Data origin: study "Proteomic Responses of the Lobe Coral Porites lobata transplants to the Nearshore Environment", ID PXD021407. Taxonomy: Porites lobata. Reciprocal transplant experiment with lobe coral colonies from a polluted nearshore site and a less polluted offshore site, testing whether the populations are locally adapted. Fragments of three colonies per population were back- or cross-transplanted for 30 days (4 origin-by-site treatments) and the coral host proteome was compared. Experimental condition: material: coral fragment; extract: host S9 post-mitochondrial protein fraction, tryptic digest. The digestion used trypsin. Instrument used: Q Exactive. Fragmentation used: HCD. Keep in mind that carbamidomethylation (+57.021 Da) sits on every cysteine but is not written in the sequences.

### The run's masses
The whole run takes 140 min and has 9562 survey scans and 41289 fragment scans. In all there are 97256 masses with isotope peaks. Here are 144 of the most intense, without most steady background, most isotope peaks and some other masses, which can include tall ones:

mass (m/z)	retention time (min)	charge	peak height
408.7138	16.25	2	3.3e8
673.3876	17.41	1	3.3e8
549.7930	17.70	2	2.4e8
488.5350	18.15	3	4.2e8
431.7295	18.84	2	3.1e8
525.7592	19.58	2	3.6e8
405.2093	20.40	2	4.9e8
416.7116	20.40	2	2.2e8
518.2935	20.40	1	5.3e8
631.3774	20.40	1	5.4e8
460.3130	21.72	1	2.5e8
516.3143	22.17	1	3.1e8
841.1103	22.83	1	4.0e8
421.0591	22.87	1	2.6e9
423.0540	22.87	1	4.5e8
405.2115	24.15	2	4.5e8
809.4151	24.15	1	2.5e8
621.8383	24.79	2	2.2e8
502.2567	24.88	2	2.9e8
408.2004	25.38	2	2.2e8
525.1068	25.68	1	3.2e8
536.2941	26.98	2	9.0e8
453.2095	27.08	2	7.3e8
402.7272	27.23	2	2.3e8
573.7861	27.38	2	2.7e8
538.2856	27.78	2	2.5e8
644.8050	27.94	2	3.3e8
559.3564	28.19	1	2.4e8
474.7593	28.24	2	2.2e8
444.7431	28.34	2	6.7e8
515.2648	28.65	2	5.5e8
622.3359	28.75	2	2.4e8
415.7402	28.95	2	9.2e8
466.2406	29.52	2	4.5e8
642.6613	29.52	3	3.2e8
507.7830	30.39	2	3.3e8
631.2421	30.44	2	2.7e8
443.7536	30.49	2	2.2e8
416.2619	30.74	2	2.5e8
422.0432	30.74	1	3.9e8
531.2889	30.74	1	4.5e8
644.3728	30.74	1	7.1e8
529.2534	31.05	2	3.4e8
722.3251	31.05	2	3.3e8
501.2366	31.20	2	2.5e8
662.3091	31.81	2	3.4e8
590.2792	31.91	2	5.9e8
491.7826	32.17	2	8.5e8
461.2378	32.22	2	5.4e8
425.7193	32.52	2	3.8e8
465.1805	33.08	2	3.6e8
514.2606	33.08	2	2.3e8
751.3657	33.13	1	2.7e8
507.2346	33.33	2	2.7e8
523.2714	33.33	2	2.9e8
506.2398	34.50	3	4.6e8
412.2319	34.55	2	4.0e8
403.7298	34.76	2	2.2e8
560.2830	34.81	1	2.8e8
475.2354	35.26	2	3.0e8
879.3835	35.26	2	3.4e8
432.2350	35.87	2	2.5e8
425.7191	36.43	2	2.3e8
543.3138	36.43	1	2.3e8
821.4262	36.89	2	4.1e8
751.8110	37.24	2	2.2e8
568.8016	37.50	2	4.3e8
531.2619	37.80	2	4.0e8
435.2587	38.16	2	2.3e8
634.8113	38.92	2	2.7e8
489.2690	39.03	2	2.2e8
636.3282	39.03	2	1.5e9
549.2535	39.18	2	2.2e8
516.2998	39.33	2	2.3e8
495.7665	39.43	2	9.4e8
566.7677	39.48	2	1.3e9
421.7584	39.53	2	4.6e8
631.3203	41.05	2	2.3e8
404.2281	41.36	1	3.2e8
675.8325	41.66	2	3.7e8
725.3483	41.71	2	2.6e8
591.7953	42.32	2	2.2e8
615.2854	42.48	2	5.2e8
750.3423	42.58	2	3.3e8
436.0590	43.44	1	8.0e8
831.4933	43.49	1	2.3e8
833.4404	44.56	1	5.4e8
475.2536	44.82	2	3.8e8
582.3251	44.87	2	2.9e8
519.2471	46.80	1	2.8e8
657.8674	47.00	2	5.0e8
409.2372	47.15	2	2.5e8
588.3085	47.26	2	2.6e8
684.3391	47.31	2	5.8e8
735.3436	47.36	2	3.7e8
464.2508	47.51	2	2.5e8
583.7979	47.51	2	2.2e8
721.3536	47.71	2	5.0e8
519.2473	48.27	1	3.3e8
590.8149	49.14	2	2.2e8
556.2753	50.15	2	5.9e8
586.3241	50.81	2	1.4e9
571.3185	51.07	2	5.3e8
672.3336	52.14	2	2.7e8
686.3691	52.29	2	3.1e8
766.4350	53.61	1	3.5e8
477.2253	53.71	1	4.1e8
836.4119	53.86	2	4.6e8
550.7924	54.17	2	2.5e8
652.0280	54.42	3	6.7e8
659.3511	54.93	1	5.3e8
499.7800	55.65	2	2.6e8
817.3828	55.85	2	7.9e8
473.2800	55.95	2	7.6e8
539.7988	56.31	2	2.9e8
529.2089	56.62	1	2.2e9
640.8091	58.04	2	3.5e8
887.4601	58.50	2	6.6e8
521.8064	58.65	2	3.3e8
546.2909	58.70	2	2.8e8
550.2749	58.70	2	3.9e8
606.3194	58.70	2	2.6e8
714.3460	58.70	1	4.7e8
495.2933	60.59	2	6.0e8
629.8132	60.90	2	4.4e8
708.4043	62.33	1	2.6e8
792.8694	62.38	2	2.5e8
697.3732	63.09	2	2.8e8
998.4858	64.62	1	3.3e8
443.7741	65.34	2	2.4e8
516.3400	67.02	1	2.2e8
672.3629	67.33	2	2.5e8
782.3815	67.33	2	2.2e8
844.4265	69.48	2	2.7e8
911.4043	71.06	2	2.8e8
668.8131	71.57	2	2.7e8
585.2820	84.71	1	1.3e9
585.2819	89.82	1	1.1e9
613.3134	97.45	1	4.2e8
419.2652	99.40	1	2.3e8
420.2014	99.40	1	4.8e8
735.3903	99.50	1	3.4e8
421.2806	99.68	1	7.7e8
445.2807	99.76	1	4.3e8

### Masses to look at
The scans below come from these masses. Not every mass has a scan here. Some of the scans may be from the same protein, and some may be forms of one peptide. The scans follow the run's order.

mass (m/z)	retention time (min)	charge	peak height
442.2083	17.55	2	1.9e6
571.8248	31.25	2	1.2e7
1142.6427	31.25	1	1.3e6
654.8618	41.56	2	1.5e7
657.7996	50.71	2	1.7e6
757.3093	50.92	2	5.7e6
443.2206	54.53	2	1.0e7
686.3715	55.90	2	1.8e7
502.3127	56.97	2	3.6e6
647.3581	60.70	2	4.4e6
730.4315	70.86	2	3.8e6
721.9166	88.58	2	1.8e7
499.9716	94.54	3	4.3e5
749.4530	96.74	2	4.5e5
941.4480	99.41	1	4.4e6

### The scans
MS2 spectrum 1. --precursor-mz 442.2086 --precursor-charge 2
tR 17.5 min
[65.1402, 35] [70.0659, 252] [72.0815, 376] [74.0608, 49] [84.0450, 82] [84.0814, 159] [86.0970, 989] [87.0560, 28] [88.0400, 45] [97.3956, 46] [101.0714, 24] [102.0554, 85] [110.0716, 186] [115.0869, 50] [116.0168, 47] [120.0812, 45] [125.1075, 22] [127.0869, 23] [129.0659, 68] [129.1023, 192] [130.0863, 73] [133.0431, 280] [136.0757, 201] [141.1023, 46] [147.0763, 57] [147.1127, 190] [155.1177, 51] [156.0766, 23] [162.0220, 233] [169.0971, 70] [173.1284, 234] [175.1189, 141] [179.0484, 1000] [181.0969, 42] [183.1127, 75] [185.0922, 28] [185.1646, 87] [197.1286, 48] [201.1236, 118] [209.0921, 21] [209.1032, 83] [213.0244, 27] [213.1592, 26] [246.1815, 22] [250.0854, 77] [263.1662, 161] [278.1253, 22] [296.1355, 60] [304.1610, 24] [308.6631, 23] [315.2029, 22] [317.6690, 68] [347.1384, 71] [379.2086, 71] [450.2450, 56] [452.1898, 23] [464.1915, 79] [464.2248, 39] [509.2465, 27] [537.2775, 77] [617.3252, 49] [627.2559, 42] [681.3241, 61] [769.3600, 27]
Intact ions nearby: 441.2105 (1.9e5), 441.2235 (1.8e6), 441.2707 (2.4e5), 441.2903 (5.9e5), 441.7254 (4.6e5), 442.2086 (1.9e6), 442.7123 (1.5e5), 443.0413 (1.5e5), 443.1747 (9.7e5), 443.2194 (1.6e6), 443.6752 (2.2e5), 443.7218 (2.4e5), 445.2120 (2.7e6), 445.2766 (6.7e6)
Interpreted peaks: nothing assigned
Peptide: no reliable match

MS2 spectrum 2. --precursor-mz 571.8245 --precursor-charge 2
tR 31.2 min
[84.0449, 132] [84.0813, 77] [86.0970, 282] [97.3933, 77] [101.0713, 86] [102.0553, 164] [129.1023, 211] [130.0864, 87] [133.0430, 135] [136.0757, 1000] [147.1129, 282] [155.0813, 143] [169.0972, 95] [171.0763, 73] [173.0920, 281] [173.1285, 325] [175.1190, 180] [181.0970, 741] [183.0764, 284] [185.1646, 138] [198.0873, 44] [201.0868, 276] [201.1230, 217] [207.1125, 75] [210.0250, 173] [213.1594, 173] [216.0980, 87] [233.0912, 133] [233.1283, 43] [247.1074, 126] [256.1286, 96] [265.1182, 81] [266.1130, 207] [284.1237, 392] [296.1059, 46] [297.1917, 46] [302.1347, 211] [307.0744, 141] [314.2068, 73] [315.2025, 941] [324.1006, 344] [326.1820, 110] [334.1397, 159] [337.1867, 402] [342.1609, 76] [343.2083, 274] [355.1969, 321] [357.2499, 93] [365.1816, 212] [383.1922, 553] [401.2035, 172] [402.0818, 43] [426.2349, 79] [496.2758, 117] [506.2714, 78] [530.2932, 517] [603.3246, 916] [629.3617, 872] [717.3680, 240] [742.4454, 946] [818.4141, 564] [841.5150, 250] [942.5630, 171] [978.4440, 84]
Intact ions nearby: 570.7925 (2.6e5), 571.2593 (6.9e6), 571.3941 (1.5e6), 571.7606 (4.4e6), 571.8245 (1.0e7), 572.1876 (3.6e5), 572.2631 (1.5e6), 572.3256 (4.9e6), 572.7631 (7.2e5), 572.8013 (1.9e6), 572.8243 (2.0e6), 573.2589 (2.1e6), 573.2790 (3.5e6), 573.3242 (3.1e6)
Interpreted peaks: 147.11 is y1 +K, 315.20 is y3 +PA, 530.29 is y5 +SQ, 629.36 is y6 +V, 742.45 is y7 +I, 841.52 is y8 +V, 942.56 is y9 +T, 201.09 is b2 +EA, 302.13 is b3 +T, 401.20 is b4 +V, 129.10 is y1-18, 130.09 is y1-17, 201.12 is y2-17, 297.19 is y3-18, 426.23 is y4-17, 183.08 is b2-18, 284.12 is b3-18, 383.19 is b4-18, 496.28 is b5-18, 102.06 is a1, 173.09 is a2, 169.10 is internal PA, 185.16 is internal VI-28, 198.09 is internal SQ-18, 213.16 is internal VI, 216.10 is internal SQ, 314.21 is internal TVI, 84.04 is Imm-E-18, 84.08 is Imm-K-17, 86.10 is Imm-L/I, 101.07 is Imm-Q
Peptide: EATVIVSQPAK (prob. 0.99)
Protein: SAM domain-containing protein (PLOB_00025226, A0ABN8MWT2)
Probable co-eluting peptide: YCTNPYPAR, charge 2, m/z 571.26; its peaks: 175.12 is y1, 324.10 is b2, 343.21 is y3, 506.27 is y4, 603.32 is y5, 717.37 is y6, 818.41 is y7, 978.44 is y8

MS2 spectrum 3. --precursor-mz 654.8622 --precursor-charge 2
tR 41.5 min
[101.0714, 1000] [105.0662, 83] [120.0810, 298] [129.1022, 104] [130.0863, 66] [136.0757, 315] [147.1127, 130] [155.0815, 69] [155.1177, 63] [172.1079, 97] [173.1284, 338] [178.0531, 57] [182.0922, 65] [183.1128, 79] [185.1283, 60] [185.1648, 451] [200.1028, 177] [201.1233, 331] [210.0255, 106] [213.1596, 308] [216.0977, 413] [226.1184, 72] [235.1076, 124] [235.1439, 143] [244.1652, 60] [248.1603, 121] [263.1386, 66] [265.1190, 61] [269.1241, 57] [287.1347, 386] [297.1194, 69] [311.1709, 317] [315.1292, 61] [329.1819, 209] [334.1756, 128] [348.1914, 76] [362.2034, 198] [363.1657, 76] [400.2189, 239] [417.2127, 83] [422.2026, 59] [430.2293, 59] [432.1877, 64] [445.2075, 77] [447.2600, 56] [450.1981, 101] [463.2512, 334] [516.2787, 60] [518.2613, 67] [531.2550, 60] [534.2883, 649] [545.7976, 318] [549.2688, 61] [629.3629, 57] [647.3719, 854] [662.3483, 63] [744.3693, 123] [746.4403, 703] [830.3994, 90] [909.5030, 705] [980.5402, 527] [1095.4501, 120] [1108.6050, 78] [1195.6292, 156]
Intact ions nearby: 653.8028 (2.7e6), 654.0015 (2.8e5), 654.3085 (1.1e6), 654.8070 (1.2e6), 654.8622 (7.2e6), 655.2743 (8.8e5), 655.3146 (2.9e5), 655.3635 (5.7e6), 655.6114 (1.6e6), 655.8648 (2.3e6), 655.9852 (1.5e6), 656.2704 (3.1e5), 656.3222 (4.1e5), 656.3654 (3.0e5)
Interpreted peaks: 147.11 is y1 +K, 248.16 is y2 +T, 362.20 is y3 +N, 463.25 is y4 +T, 534.29 is y5 +A, 647.37 is y6 +I, 746.44 is y7 +V, 909.50 is y8 +Y, 980.54 is y9 +A, 1108.61 is y10 +Q, 1195.63 is y11 +S, 201.12 is b2 +IS, 329.18 is b3 +Q, 400.22 is b4 +A, 662.35 is b6 +YV, 129.10 is y1-18, 130.09 is y1-17, 516.28 is y5-18, 629.36 is y6-18, 545.80 is y10-18^2, 183.11 is b2-18, 311.17 is b3-18, 173.13 is a2, 172.11 is internal QA-28, 185.13 is internal IA, 185.16 is internal VI-28, 200.10 is internal QA, 213.16 is internal VI, 216.10 is internal SQ, 235.11 is internal AY, 235.14 is internal YV-28, 263.14 is internal YV, 269.12 is internal SQA-18, 287.13 is internal SQA, 334.18 is internal AYV, 363.17 is internal QAY, 447.26 is internal AYVI, 450.20 is internal SQAY, 101.07 is Imm-Q, 136.08 is Imm-Y
Peptide: ISQAYVIATNTK (prob. 0.99)
Protein: Large ribosomal subunit protein eL6 (PLOB_00047455, A0ABN8PW50)

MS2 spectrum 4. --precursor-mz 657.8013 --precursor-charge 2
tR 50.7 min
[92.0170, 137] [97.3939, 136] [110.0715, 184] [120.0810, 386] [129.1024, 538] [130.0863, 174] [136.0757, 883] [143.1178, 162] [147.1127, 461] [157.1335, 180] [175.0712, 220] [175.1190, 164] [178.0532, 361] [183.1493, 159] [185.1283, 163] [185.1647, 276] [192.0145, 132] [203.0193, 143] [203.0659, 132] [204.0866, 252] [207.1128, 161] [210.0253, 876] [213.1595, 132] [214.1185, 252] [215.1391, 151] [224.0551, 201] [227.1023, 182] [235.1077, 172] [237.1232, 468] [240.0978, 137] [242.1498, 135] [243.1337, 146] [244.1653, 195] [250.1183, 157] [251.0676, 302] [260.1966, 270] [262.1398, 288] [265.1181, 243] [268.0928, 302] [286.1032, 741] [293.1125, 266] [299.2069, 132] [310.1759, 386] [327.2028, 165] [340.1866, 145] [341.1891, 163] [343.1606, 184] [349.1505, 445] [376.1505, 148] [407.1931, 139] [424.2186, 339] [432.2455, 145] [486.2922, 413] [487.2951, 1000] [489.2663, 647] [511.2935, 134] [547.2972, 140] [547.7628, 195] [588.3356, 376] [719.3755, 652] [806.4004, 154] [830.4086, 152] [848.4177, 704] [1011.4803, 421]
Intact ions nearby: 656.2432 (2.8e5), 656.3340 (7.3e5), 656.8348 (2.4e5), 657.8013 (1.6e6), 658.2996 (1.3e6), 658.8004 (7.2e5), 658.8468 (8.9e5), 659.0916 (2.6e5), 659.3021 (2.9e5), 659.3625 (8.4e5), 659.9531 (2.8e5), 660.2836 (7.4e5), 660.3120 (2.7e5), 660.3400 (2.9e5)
Interpreted peaks: 147.11 is y1 +K, 262.14 is y2 +D, 432.25 is y4 +GL, 489.27 is y5 +G, 588.34 is y6 +V, 719.38 is y7 +M, 848.42 is y8 +E, 1011.48 is y9 +Y, 203.07 is b2 +DS, 129.10 is y1-18, 130.09 is y1-17, 830.41 is y8-18, 547.76 is y10-18^2, 286.10 is b3-18, 175.07 is a2, 214.12 is internal VGG, 327.20 is internal VGGL, 343.16 is internal GGLD, 136.08 is Imm-Y
Peptide: DSTYEMVGGLDK (prob. 0.99)
Protein: AAA+ ATPase domain-containing protein (PLOB_00034118, A0ABN8P0U3)

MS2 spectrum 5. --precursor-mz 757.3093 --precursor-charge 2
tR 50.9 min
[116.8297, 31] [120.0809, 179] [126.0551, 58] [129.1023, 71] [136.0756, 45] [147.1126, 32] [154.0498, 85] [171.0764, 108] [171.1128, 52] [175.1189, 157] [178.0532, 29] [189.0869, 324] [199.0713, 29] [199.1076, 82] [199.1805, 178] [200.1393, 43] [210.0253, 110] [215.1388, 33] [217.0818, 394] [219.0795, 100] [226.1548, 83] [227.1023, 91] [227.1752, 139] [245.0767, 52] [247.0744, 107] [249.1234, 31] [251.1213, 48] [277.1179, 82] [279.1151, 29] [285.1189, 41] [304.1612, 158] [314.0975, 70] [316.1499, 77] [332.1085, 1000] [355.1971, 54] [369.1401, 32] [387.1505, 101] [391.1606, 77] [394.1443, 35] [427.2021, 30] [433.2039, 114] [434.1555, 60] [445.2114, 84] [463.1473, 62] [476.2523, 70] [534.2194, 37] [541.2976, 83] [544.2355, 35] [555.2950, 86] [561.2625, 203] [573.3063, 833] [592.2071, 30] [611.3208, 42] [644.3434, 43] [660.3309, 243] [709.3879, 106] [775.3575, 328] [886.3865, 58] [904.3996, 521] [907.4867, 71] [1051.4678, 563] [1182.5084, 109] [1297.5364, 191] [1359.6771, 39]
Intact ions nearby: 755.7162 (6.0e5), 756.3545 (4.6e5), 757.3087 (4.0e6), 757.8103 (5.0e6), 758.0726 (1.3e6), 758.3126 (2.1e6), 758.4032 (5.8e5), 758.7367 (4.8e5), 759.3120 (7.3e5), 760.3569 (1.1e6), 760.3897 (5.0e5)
Interpreted peaks: 175.12 is y1 +R, 304.16 is y2 +E, 433.20 is y3 +E, 561.26 is y4 +Q, 660.33 is y5 +V, 775.36 is y6 +D, 904.40 is y7 +E, 1051.47 is y8 +F, 1182.51 is y9 +M, 1297.54 is y10 +D, 217.08 is b2 +SE, 332.11 is b3 +D, 463.15 is b4 +M, 544.24 is y4-17, 886.39 is y7-18, 199.07 is b2-18, 314.10 is b3-18, 592.21 is b5-18, 189.09 is a2, 219.08 is internal DM-28, 245.08 is internal ED, 247.07 is internal DM, 249.12 is internal FE-28, 251.12 is internal MF-28, 277.12 is internal FE, 279.12 is internal MF, 369.14 is internal QEE-18, 387.15 is internal QEE, 394.14 is internal DMF, 120.08 is Imm-F
Peptide: SEDMFEDVQEER (prob. 0.99)
Protein: Large ribosomal subunit protein eL6 (PLOB_00047455, A0ABN8PW50)

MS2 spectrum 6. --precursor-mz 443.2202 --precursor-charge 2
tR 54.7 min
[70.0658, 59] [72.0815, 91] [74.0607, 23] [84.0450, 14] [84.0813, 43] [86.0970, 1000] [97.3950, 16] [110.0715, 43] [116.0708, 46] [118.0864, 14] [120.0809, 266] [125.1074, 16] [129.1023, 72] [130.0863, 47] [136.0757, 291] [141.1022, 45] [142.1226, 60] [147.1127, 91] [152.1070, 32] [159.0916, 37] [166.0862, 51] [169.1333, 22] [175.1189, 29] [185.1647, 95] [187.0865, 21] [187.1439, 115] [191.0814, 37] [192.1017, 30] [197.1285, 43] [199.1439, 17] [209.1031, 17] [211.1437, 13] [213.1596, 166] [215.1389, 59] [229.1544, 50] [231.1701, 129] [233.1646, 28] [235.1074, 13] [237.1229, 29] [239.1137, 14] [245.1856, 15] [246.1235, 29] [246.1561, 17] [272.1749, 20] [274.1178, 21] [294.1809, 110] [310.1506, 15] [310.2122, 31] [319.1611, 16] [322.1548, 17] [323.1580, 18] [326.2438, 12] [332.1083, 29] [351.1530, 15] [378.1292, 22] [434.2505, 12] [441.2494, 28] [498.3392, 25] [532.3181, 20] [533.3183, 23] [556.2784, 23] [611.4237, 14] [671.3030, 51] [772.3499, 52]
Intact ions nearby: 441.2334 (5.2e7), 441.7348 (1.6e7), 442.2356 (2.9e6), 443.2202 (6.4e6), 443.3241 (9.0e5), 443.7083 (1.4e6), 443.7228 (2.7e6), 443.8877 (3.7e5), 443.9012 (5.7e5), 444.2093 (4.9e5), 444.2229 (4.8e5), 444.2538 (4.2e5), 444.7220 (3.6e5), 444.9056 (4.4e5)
Interpreted peaks: 147.11 is y1 +K, 294.18 is y2 +F, 441.25 is y3 +F, 556.28 is y4 +D, 671.30 is y5 +D, 772.35 is y6 +T, 215.14 is b2 +LT, 129.10 is y1-18, 130.09 is y1-17, 197.13 is b2-18, 187.14 is a2, 332.11 is internal TDD, 378.13 is internal DDF, 74.06 is Imm-T, 84.08 is Imm-K-17, 86.10 is Imm-L/I, 120.08 is Imm-F
Peptide: LTDDFFK (prob. 0.99)
Protein: Large ribosomal subunit protein eL6 (PLOB_00047455, A0ABN8PW50)

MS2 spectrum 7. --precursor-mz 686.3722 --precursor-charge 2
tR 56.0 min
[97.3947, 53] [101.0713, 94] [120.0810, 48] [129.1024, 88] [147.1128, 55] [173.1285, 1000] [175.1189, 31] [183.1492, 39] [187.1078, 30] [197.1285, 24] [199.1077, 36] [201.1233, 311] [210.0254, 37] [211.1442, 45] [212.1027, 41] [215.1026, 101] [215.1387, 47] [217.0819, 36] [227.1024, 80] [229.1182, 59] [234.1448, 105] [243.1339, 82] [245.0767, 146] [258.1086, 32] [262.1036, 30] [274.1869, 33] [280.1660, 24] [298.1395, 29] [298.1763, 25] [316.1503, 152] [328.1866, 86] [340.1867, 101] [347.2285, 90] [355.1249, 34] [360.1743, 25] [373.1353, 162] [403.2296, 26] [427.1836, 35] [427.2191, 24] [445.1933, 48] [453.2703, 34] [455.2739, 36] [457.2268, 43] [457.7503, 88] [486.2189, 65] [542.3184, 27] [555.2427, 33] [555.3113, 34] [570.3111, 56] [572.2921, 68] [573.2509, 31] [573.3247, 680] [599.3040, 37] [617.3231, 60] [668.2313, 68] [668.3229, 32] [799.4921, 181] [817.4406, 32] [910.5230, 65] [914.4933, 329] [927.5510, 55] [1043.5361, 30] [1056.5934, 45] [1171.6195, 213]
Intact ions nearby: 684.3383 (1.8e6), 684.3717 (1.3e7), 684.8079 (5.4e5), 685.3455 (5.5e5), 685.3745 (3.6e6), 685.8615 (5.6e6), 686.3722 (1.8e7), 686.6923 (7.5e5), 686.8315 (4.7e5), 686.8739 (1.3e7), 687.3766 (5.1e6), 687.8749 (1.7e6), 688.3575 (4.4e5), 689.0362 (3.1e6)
Interpreted peaks: 147.11 is y1 +K, 234.14 is y2 +S, 347.23 is y3 +I, 573.32 is y5 +PE, 799.49 is y7 +IL, 927.55 is y8 +Q, 1056.59 is y9 +E, 1171.62 is y10 +D, 201.12 is b2 +TV, 316.15 is b3 +D, 445.19 is b4 +E, 573.25 is b5 +Q, 129.10 is y1-18, 555.31 is y5-18, 910.52 is y8-17, 455.27 is y8-18^2, 298.14 is b3-18, 427.18 is b4-18, 555.24 is b5-18, 668.32 is b6-18, 173.13 is a2, 183.15 is internal LP-28, 187.11 is internal VD-28, 199.11 is internal PE-28, 211.14 is internal LP, 215.10 is internal VD, 215.14 is internal EI-28, 217.08 is internal DE-28, 227.10 is internal PE, 243.13 is internal EI, 245.08 is internal DE, 258.11 is internal EQ, 340.19 is internal LPE, 355.12 is internal DEQ-18, 373.14 is internal DEQ, 427.22 is internal PEIS, 453.27 is internal ILPE, 486.22 is internal DEQI, 101.07 is Imm-Q
Peptide: TVDEQILPEISK (prob. 0.99)
Protein: Large ribosomal subunit protein eL6 (PLOB_00047455, A0ABN8PW50)

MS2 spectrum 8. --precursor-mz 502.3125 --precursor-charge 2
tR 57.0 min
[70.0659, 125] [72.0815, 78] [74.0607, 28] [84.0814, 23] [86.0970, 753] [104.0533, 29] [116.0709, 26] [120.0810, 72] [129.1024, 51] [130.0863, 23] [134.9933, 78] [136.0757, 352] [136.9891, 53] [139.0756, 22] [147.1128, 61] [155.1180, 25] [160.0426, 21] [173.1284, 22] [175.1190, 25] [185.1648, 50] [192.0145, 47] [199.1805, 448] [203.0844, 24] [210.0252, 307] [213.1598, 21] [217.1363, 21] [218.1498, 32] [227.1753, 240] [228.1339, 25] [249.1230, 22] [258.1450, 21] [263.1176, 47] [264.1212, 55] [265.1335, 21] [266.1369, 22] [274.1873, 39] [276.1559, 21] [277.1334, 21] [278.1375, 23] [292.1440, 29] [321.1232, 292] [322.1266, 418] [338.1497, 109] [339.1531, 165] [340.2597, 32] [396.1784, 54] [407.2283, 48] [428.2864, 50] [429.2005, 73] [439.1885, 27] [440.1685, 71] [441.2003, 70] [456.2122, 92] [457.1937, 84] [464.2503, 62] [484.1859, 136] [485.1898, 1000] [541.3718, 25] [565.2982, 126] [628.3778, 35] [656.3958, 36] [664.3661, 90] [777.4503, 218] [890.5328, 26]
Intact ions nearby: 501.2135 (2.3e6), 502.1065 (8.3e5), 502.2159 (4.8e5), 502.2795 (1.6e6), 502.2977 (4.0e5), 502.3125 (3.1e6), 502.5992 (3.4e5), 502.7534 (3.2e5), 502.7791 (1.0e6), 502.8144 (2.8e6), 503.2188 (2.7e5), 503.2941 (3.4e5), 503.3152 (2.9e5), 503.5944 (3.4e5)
Interpreted peaks: 147.11 is y1 +K, 407.23 is y3 +PY, 464.25 is y4 +G, 565.30 is y5 +T, 664.37 is y6 +V, 777.45 is y7 +L, 890.53 is y8 +L, 227.18 is b2 +LL, 340.26 is b3 +L, 129.10 is y1-18, 130.09 is y1-17, 199.18 is a2, 258.15 is internal VTG, 70.07 is Imm-P, 72.08 is Imm-V, 74.06 is Imm-T, 84.08 is Imm-K-17, 86.10 is Imm-L/I, 136.08 is Imm-Y
Peptide: LLLVTGPYK (prob. 0.99)
Protein: Large ribosomal subunit protein eL6 (PLOB_00047455, A0ABN8PW50)

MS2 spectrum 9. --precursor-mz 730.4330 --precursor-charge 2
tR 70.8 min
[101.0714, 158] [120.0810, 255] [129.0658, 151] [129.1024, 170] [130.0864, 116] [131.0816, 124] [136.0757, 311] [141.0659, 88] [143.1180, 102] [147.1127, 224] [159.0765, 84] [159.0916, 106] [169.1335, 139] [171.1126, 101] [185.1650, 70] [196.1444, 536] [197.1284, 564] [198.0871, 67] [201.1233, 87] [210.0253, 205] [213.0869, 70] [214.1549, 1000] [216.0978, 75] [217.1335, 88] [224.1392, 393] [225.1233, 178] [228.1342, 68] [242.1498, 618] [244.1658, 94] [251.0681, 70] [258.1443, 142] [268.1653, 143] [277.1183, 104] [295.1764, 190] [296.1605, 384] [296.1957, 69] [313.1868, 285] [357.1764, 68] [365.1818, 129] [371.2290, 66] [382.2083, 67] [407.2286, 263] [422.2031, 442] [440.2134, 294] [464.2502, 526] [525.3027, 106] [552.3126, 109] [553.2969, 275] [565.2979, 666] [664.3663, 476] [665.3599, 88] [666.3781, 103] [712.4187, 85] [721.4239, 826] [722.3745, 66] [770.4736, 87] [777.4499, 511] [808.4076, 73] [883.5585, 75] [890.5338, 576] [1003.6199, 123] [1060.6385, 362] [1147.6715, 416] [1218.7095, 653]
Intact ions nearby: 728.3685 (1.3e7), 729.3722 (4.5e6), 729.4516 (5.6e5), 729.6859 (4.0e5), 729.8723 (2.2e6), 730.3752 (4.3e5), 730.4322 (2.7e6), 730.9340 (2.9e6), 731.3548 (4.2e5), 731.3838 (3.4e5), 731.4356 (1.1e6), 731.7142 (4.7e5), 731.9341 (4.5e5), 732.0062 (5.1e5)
Compared with scan 8, this peptide measures about 456.24 Da heavier. The peaks in common include scan 8's y1, y3, y4, y5, y6, y7 and y8.
Interpreted peaks: 147.11 is y1 +K, 407.23 is y3 +PY, 464.25 is y4 +G, 565.30 is y5 +T, 664.37 is y6 +V, 777.45 is y7 +L, 890.53 is y8 +L, 1003.62 is y9 +L, 1060.64 is y10 +G, 1147.67 is y11 +S, 1218.71 is y12 +A, 242.15 is b2 +QL, 313.19 is b3 +A, 129.10 is y1-18, 130.09 is y1-17, 224.14 is b2-18, 225.12 is b2-17, 295.18 is b3-18, 296.16 is b3-17, 382.21 is b4-18, 440.21 is b5-17, 552.31 is b6-18, 553.30 is b6-17, 666.38 is b7-17, 101.07 is a1, 214.15 is a2, 721.42 is precursor-18^2, 131.08 is internal AS-28, 141.07 is internal AS-18, 143.12 is internal GL-28, 159.08 is internal AS, 171.11 is internal GL, 198.09 is internal ASG-18, 201.12 is internal VT, 216.10 is internal ASG, 258.14 is internal SGL, 371.23 is internal SGLL, 136.08 is Imm-Y
Peptide: QLASGLLLVTGPYK (prob. 0.99)
Protein: Large ribosomal subunit protein eL6 (PLOB_00047455, A0ABN8PW50)

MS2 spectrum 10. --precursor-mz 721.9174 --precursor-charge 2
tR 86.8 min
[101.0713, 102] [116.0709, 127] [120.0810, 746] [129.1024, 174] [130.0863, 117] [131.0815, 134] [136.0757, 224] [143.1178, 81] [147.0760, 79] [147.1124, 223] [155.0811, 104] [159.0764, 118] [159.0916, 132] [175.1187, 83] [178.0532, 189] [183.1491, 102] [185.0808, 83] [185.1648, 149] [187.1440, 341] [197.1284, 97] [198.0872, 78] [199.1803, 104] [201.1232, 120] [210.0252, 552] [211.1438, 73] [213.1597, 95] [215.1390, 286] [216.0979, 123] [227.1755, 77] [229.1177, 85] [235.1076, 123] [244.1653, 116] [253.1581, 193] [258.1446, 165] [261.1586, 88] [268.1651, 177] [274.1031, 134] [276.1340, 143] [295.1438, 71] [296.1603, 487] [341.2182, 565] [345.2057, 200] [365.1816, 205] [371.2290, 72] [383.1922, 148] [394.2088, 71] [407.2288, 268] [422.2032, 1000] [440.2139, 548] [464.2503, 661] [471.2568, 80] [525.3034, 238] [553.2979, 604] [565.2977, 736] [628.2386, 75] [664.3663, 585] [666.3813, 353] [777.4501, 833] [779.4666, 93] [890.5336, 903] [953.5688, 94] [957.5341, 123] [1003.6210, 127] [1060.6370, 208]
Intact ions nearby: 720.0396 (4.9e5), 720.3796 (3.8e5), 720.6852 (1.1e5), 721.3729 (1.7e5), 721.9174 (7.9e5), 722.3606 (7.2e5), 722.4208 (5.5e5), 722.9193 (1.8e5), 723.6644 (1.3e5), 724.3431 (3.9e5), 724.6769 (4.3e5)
Relative to scan 9, the neutral mass is about 17.03 Da lighter. The peaks in common include that scan's y3, y4, y5, y6, y7, y8, y9 and y10. Moved by the same mass: that scan's b3 to 296.16.
Interpreted peaks: 147.11 is y1 +K, 407.23 is y3 +PY, 464.25 is y4 +G, 565.30 is y5 +T, 664.37 is y6 +V, 777.45 is y7 +L, 890.53 is y8 +L, 1003.62 is y9 +L, 1060.64 is y10 +G, 296.16 is b3 +[-17.0265]-QLA, 383.19 is b4 +S, 440.21 is b5 +G, 553.30 is b6 +L, 666.38 is b7 +L, 779.47 is b8 +L, 129.10 is y1-18, 130.09 is y1-17, 365.18 is b4-18, 422.20 is b5-18, 197.13 is a2, 268.17 is a3, 525.30 is a6, 131.08 is internal AS-28, 155.08 is internal GP, 159.08 is internal AS, 185.16 is internal LV-28, 198.09 is internal ASG-18, 199.18 is internal LL-28, 201.12 is internal VT, 213.16 is internal LV, 216.10 is internal ASG, 227.18 is internal LL, 258.14 is internal SGL, 371.23 is internal SGLL, 101.07 is Imm-Q, 136.08 is Imm-Y
Peptide: [-17.0265]-QLASGLLLVTGPYK (prob. 0.99)
Protein: Large ribosomal subunit protein eL6 (PLOB_00047455, A0ABN8PW50)

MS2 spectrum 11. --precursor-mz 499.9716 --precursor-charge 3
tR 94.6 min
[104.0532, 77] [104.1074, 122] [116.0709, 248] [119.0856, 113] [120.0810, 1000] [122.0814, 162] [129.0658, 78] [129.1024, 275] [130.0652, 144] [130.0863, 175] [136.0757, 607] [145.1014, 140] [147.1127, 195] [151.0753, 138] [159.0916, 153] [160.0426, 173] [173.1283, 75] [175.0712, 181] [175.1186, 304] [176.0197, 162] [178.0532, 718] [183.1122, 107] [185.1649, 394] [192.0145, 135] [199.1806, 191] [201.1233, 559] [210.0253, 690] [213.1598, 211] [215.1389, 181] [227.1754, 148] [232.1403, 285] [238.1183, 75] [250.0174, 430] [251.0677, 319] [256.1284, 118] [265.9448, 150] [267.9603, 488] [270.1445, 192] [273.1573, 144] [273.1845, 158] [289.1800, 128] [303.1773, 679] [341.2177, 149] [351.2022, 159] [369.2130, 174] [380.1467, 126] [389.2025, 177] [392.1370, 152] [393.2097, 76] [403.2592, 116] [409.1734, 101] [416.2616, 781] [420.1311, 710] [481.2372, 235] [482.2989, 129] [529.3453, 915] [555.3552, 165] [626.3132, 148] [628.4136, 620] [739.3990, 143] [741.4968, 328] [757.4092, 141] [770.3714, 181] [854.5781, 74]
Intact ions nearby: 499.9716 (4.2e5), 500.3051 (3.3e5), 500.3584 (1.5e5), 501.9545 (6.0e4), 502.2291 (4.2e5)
Interpreted peaks: 175.12 is y1 +R, 232.14 is y2 +G, 303.18 is y3 +A, 416.26 is y4 +L, 529.35 is y5 +L, 628.41 is y6 +V, 741.50 is y7 +L, 854.58 is y8 +I, 555.36 is y11^2 +PGT, 175.07 is b2 +SS, 389.20 is b4 +IT, 757.41 is b8, 270.14 is b3-18, 626.31 is b7-18, 739.40 is b8-18, 238.12 is internal TPG-18, 256.13 is internal TPG, 369.21 is internal ITPG, 482.30 is internal PGTIL
Peptide: SSITPGTILVLLAGR (prob. 0.99)
Protein: Large ribosomal subunit protein eL6 (PLOB_00047455, A0ABN8PW50)

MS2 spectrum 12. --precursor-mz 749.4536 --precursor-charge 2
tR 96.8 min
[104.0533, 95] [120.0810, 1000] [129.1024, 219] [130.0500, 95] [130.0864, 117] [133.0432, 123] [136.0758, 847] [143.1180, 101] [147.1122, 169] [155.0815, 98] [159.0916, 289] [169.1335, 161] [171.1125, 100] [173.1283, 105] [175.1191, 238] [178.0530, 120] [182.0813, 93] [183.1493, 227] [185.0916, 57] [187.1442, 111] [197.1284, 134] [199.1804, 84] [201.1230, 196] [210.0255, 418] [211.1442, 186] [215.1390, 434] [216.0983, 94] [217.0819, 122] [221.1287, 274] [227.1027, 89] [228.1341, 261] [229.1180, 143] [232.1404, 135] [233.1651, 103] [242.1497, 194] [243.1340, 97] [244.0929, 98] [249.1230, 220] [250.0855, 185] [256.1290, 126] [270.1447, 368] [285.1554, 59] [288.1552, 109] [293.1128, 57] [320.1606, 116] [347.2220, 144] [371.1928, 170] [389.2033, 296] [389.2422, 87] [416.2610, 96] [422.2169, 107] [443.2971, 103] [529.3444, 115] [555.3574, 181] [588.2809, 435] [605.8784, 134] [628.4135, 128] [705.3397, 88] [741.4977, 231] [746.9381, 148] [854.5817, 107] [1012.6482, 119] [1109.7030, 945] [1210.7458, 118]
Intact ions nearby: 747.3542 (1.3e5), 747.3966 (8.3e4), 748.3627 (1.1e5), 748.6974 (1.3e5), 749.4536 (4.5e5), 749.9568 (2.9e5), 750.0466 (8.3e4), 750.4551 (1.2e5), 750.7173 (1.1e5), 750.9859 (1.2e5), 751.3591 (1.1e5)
Same neutral mass as scan 11, in a different charge state, but 2 min later. The peaks in common include scan 11's y1, y2, y4, y5, y6, y7, y8 and y11^2.
Interpreted peaks: 175.12 is y1 +R, 232.14 is y2 +G, 416.26 is y4 +LA, 529.34 is y5 +L, 628.41 is y6 +V, 741.50 is y7 +L, 854.58 is y8 +I, 1012.65 is y10 +GT, 1109.70 is y11 +P, 555.36 is y11^2, 1210.75 is y12 +T, 605.88 is y12^2, 288.16 is b3 +SSI, 389.20 is b4 +T, 270.14 is b3-18, 371.19 is b4-18, 242.15 is internal LAG, 256.13 is internal TPG
Peptide: SSITPGTILVLLAGR (prob. 0.99)
Protein: Large ribosomal subunit protein eL6 (PLOB_00047455, A0ABN8PW50)

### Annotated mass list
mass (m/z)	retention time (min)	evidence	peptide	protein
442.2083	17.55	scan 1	no label	-
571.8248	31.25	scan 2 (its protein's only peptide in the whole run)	EATVIVSQPAK	SAM domain-containing protein (A0ABN8MWT2) (rests on one peptide)
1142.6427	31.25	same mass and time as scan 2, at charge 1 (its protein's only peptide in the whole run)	EATVIVSQPAK	SAM domain-containing protein (A0ABN8MWT2) (rests on one peptide)
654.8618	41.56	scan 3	ISQAYVIATNTK	Large ribosomal subunit protein eL6 (A0ABN8PW50)
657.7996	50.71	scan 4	DSTYEMVGGLDK	AAA+ ATPase domain-containing protein (A0ABN8P0U3)
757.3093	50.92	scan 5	SEDMFEDVQEER	Large ribosomal subunit protein eL6 (A0ABN8PW50)
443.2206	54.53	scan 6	LTDDFFK	Large ribosomal subunit protein eL6 (A0ABN8PW50)
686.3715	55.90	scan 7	TVDEQILPEISK	Large ribosomal subunit protein eL6 (A0ABN8PW50)
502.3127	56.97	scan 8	LLLVTGPYK	Large ribosomal subunit protein eL6 (A0ABN8PW50)
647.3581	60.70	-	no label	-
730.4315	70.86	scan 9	QLASGLLLVTGPYK	Large ribosomal subunit protein eL6 (A0ABN8PW50)
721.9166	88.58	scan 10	[-17.0265]-QLASGLLLVTGPYK	Large ribosomal subunit protein eL6 (A0ABN8PW50)
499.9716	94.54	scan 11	SSITPGTILVLLAGR	Large ribosomal subunit protein eL6 (A0ABN8PW50)
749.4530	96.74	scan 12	SSITPGTILVLLAGR	Large ribosomal subunit protein eL6 (A0ABN8PW50)
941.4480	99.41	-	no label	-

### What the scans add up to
- Scans 3, 5, 6, 7, 8, 9, 10, 11 and 12: 7 peptides of Large ribosomal subunit protein eL6 (PLOB_00047455, A0ABN8PW50). These scans cover residues 95-109, 120-133, 142-153, 165-171, 180-191 and 203-214 of its 239 residues.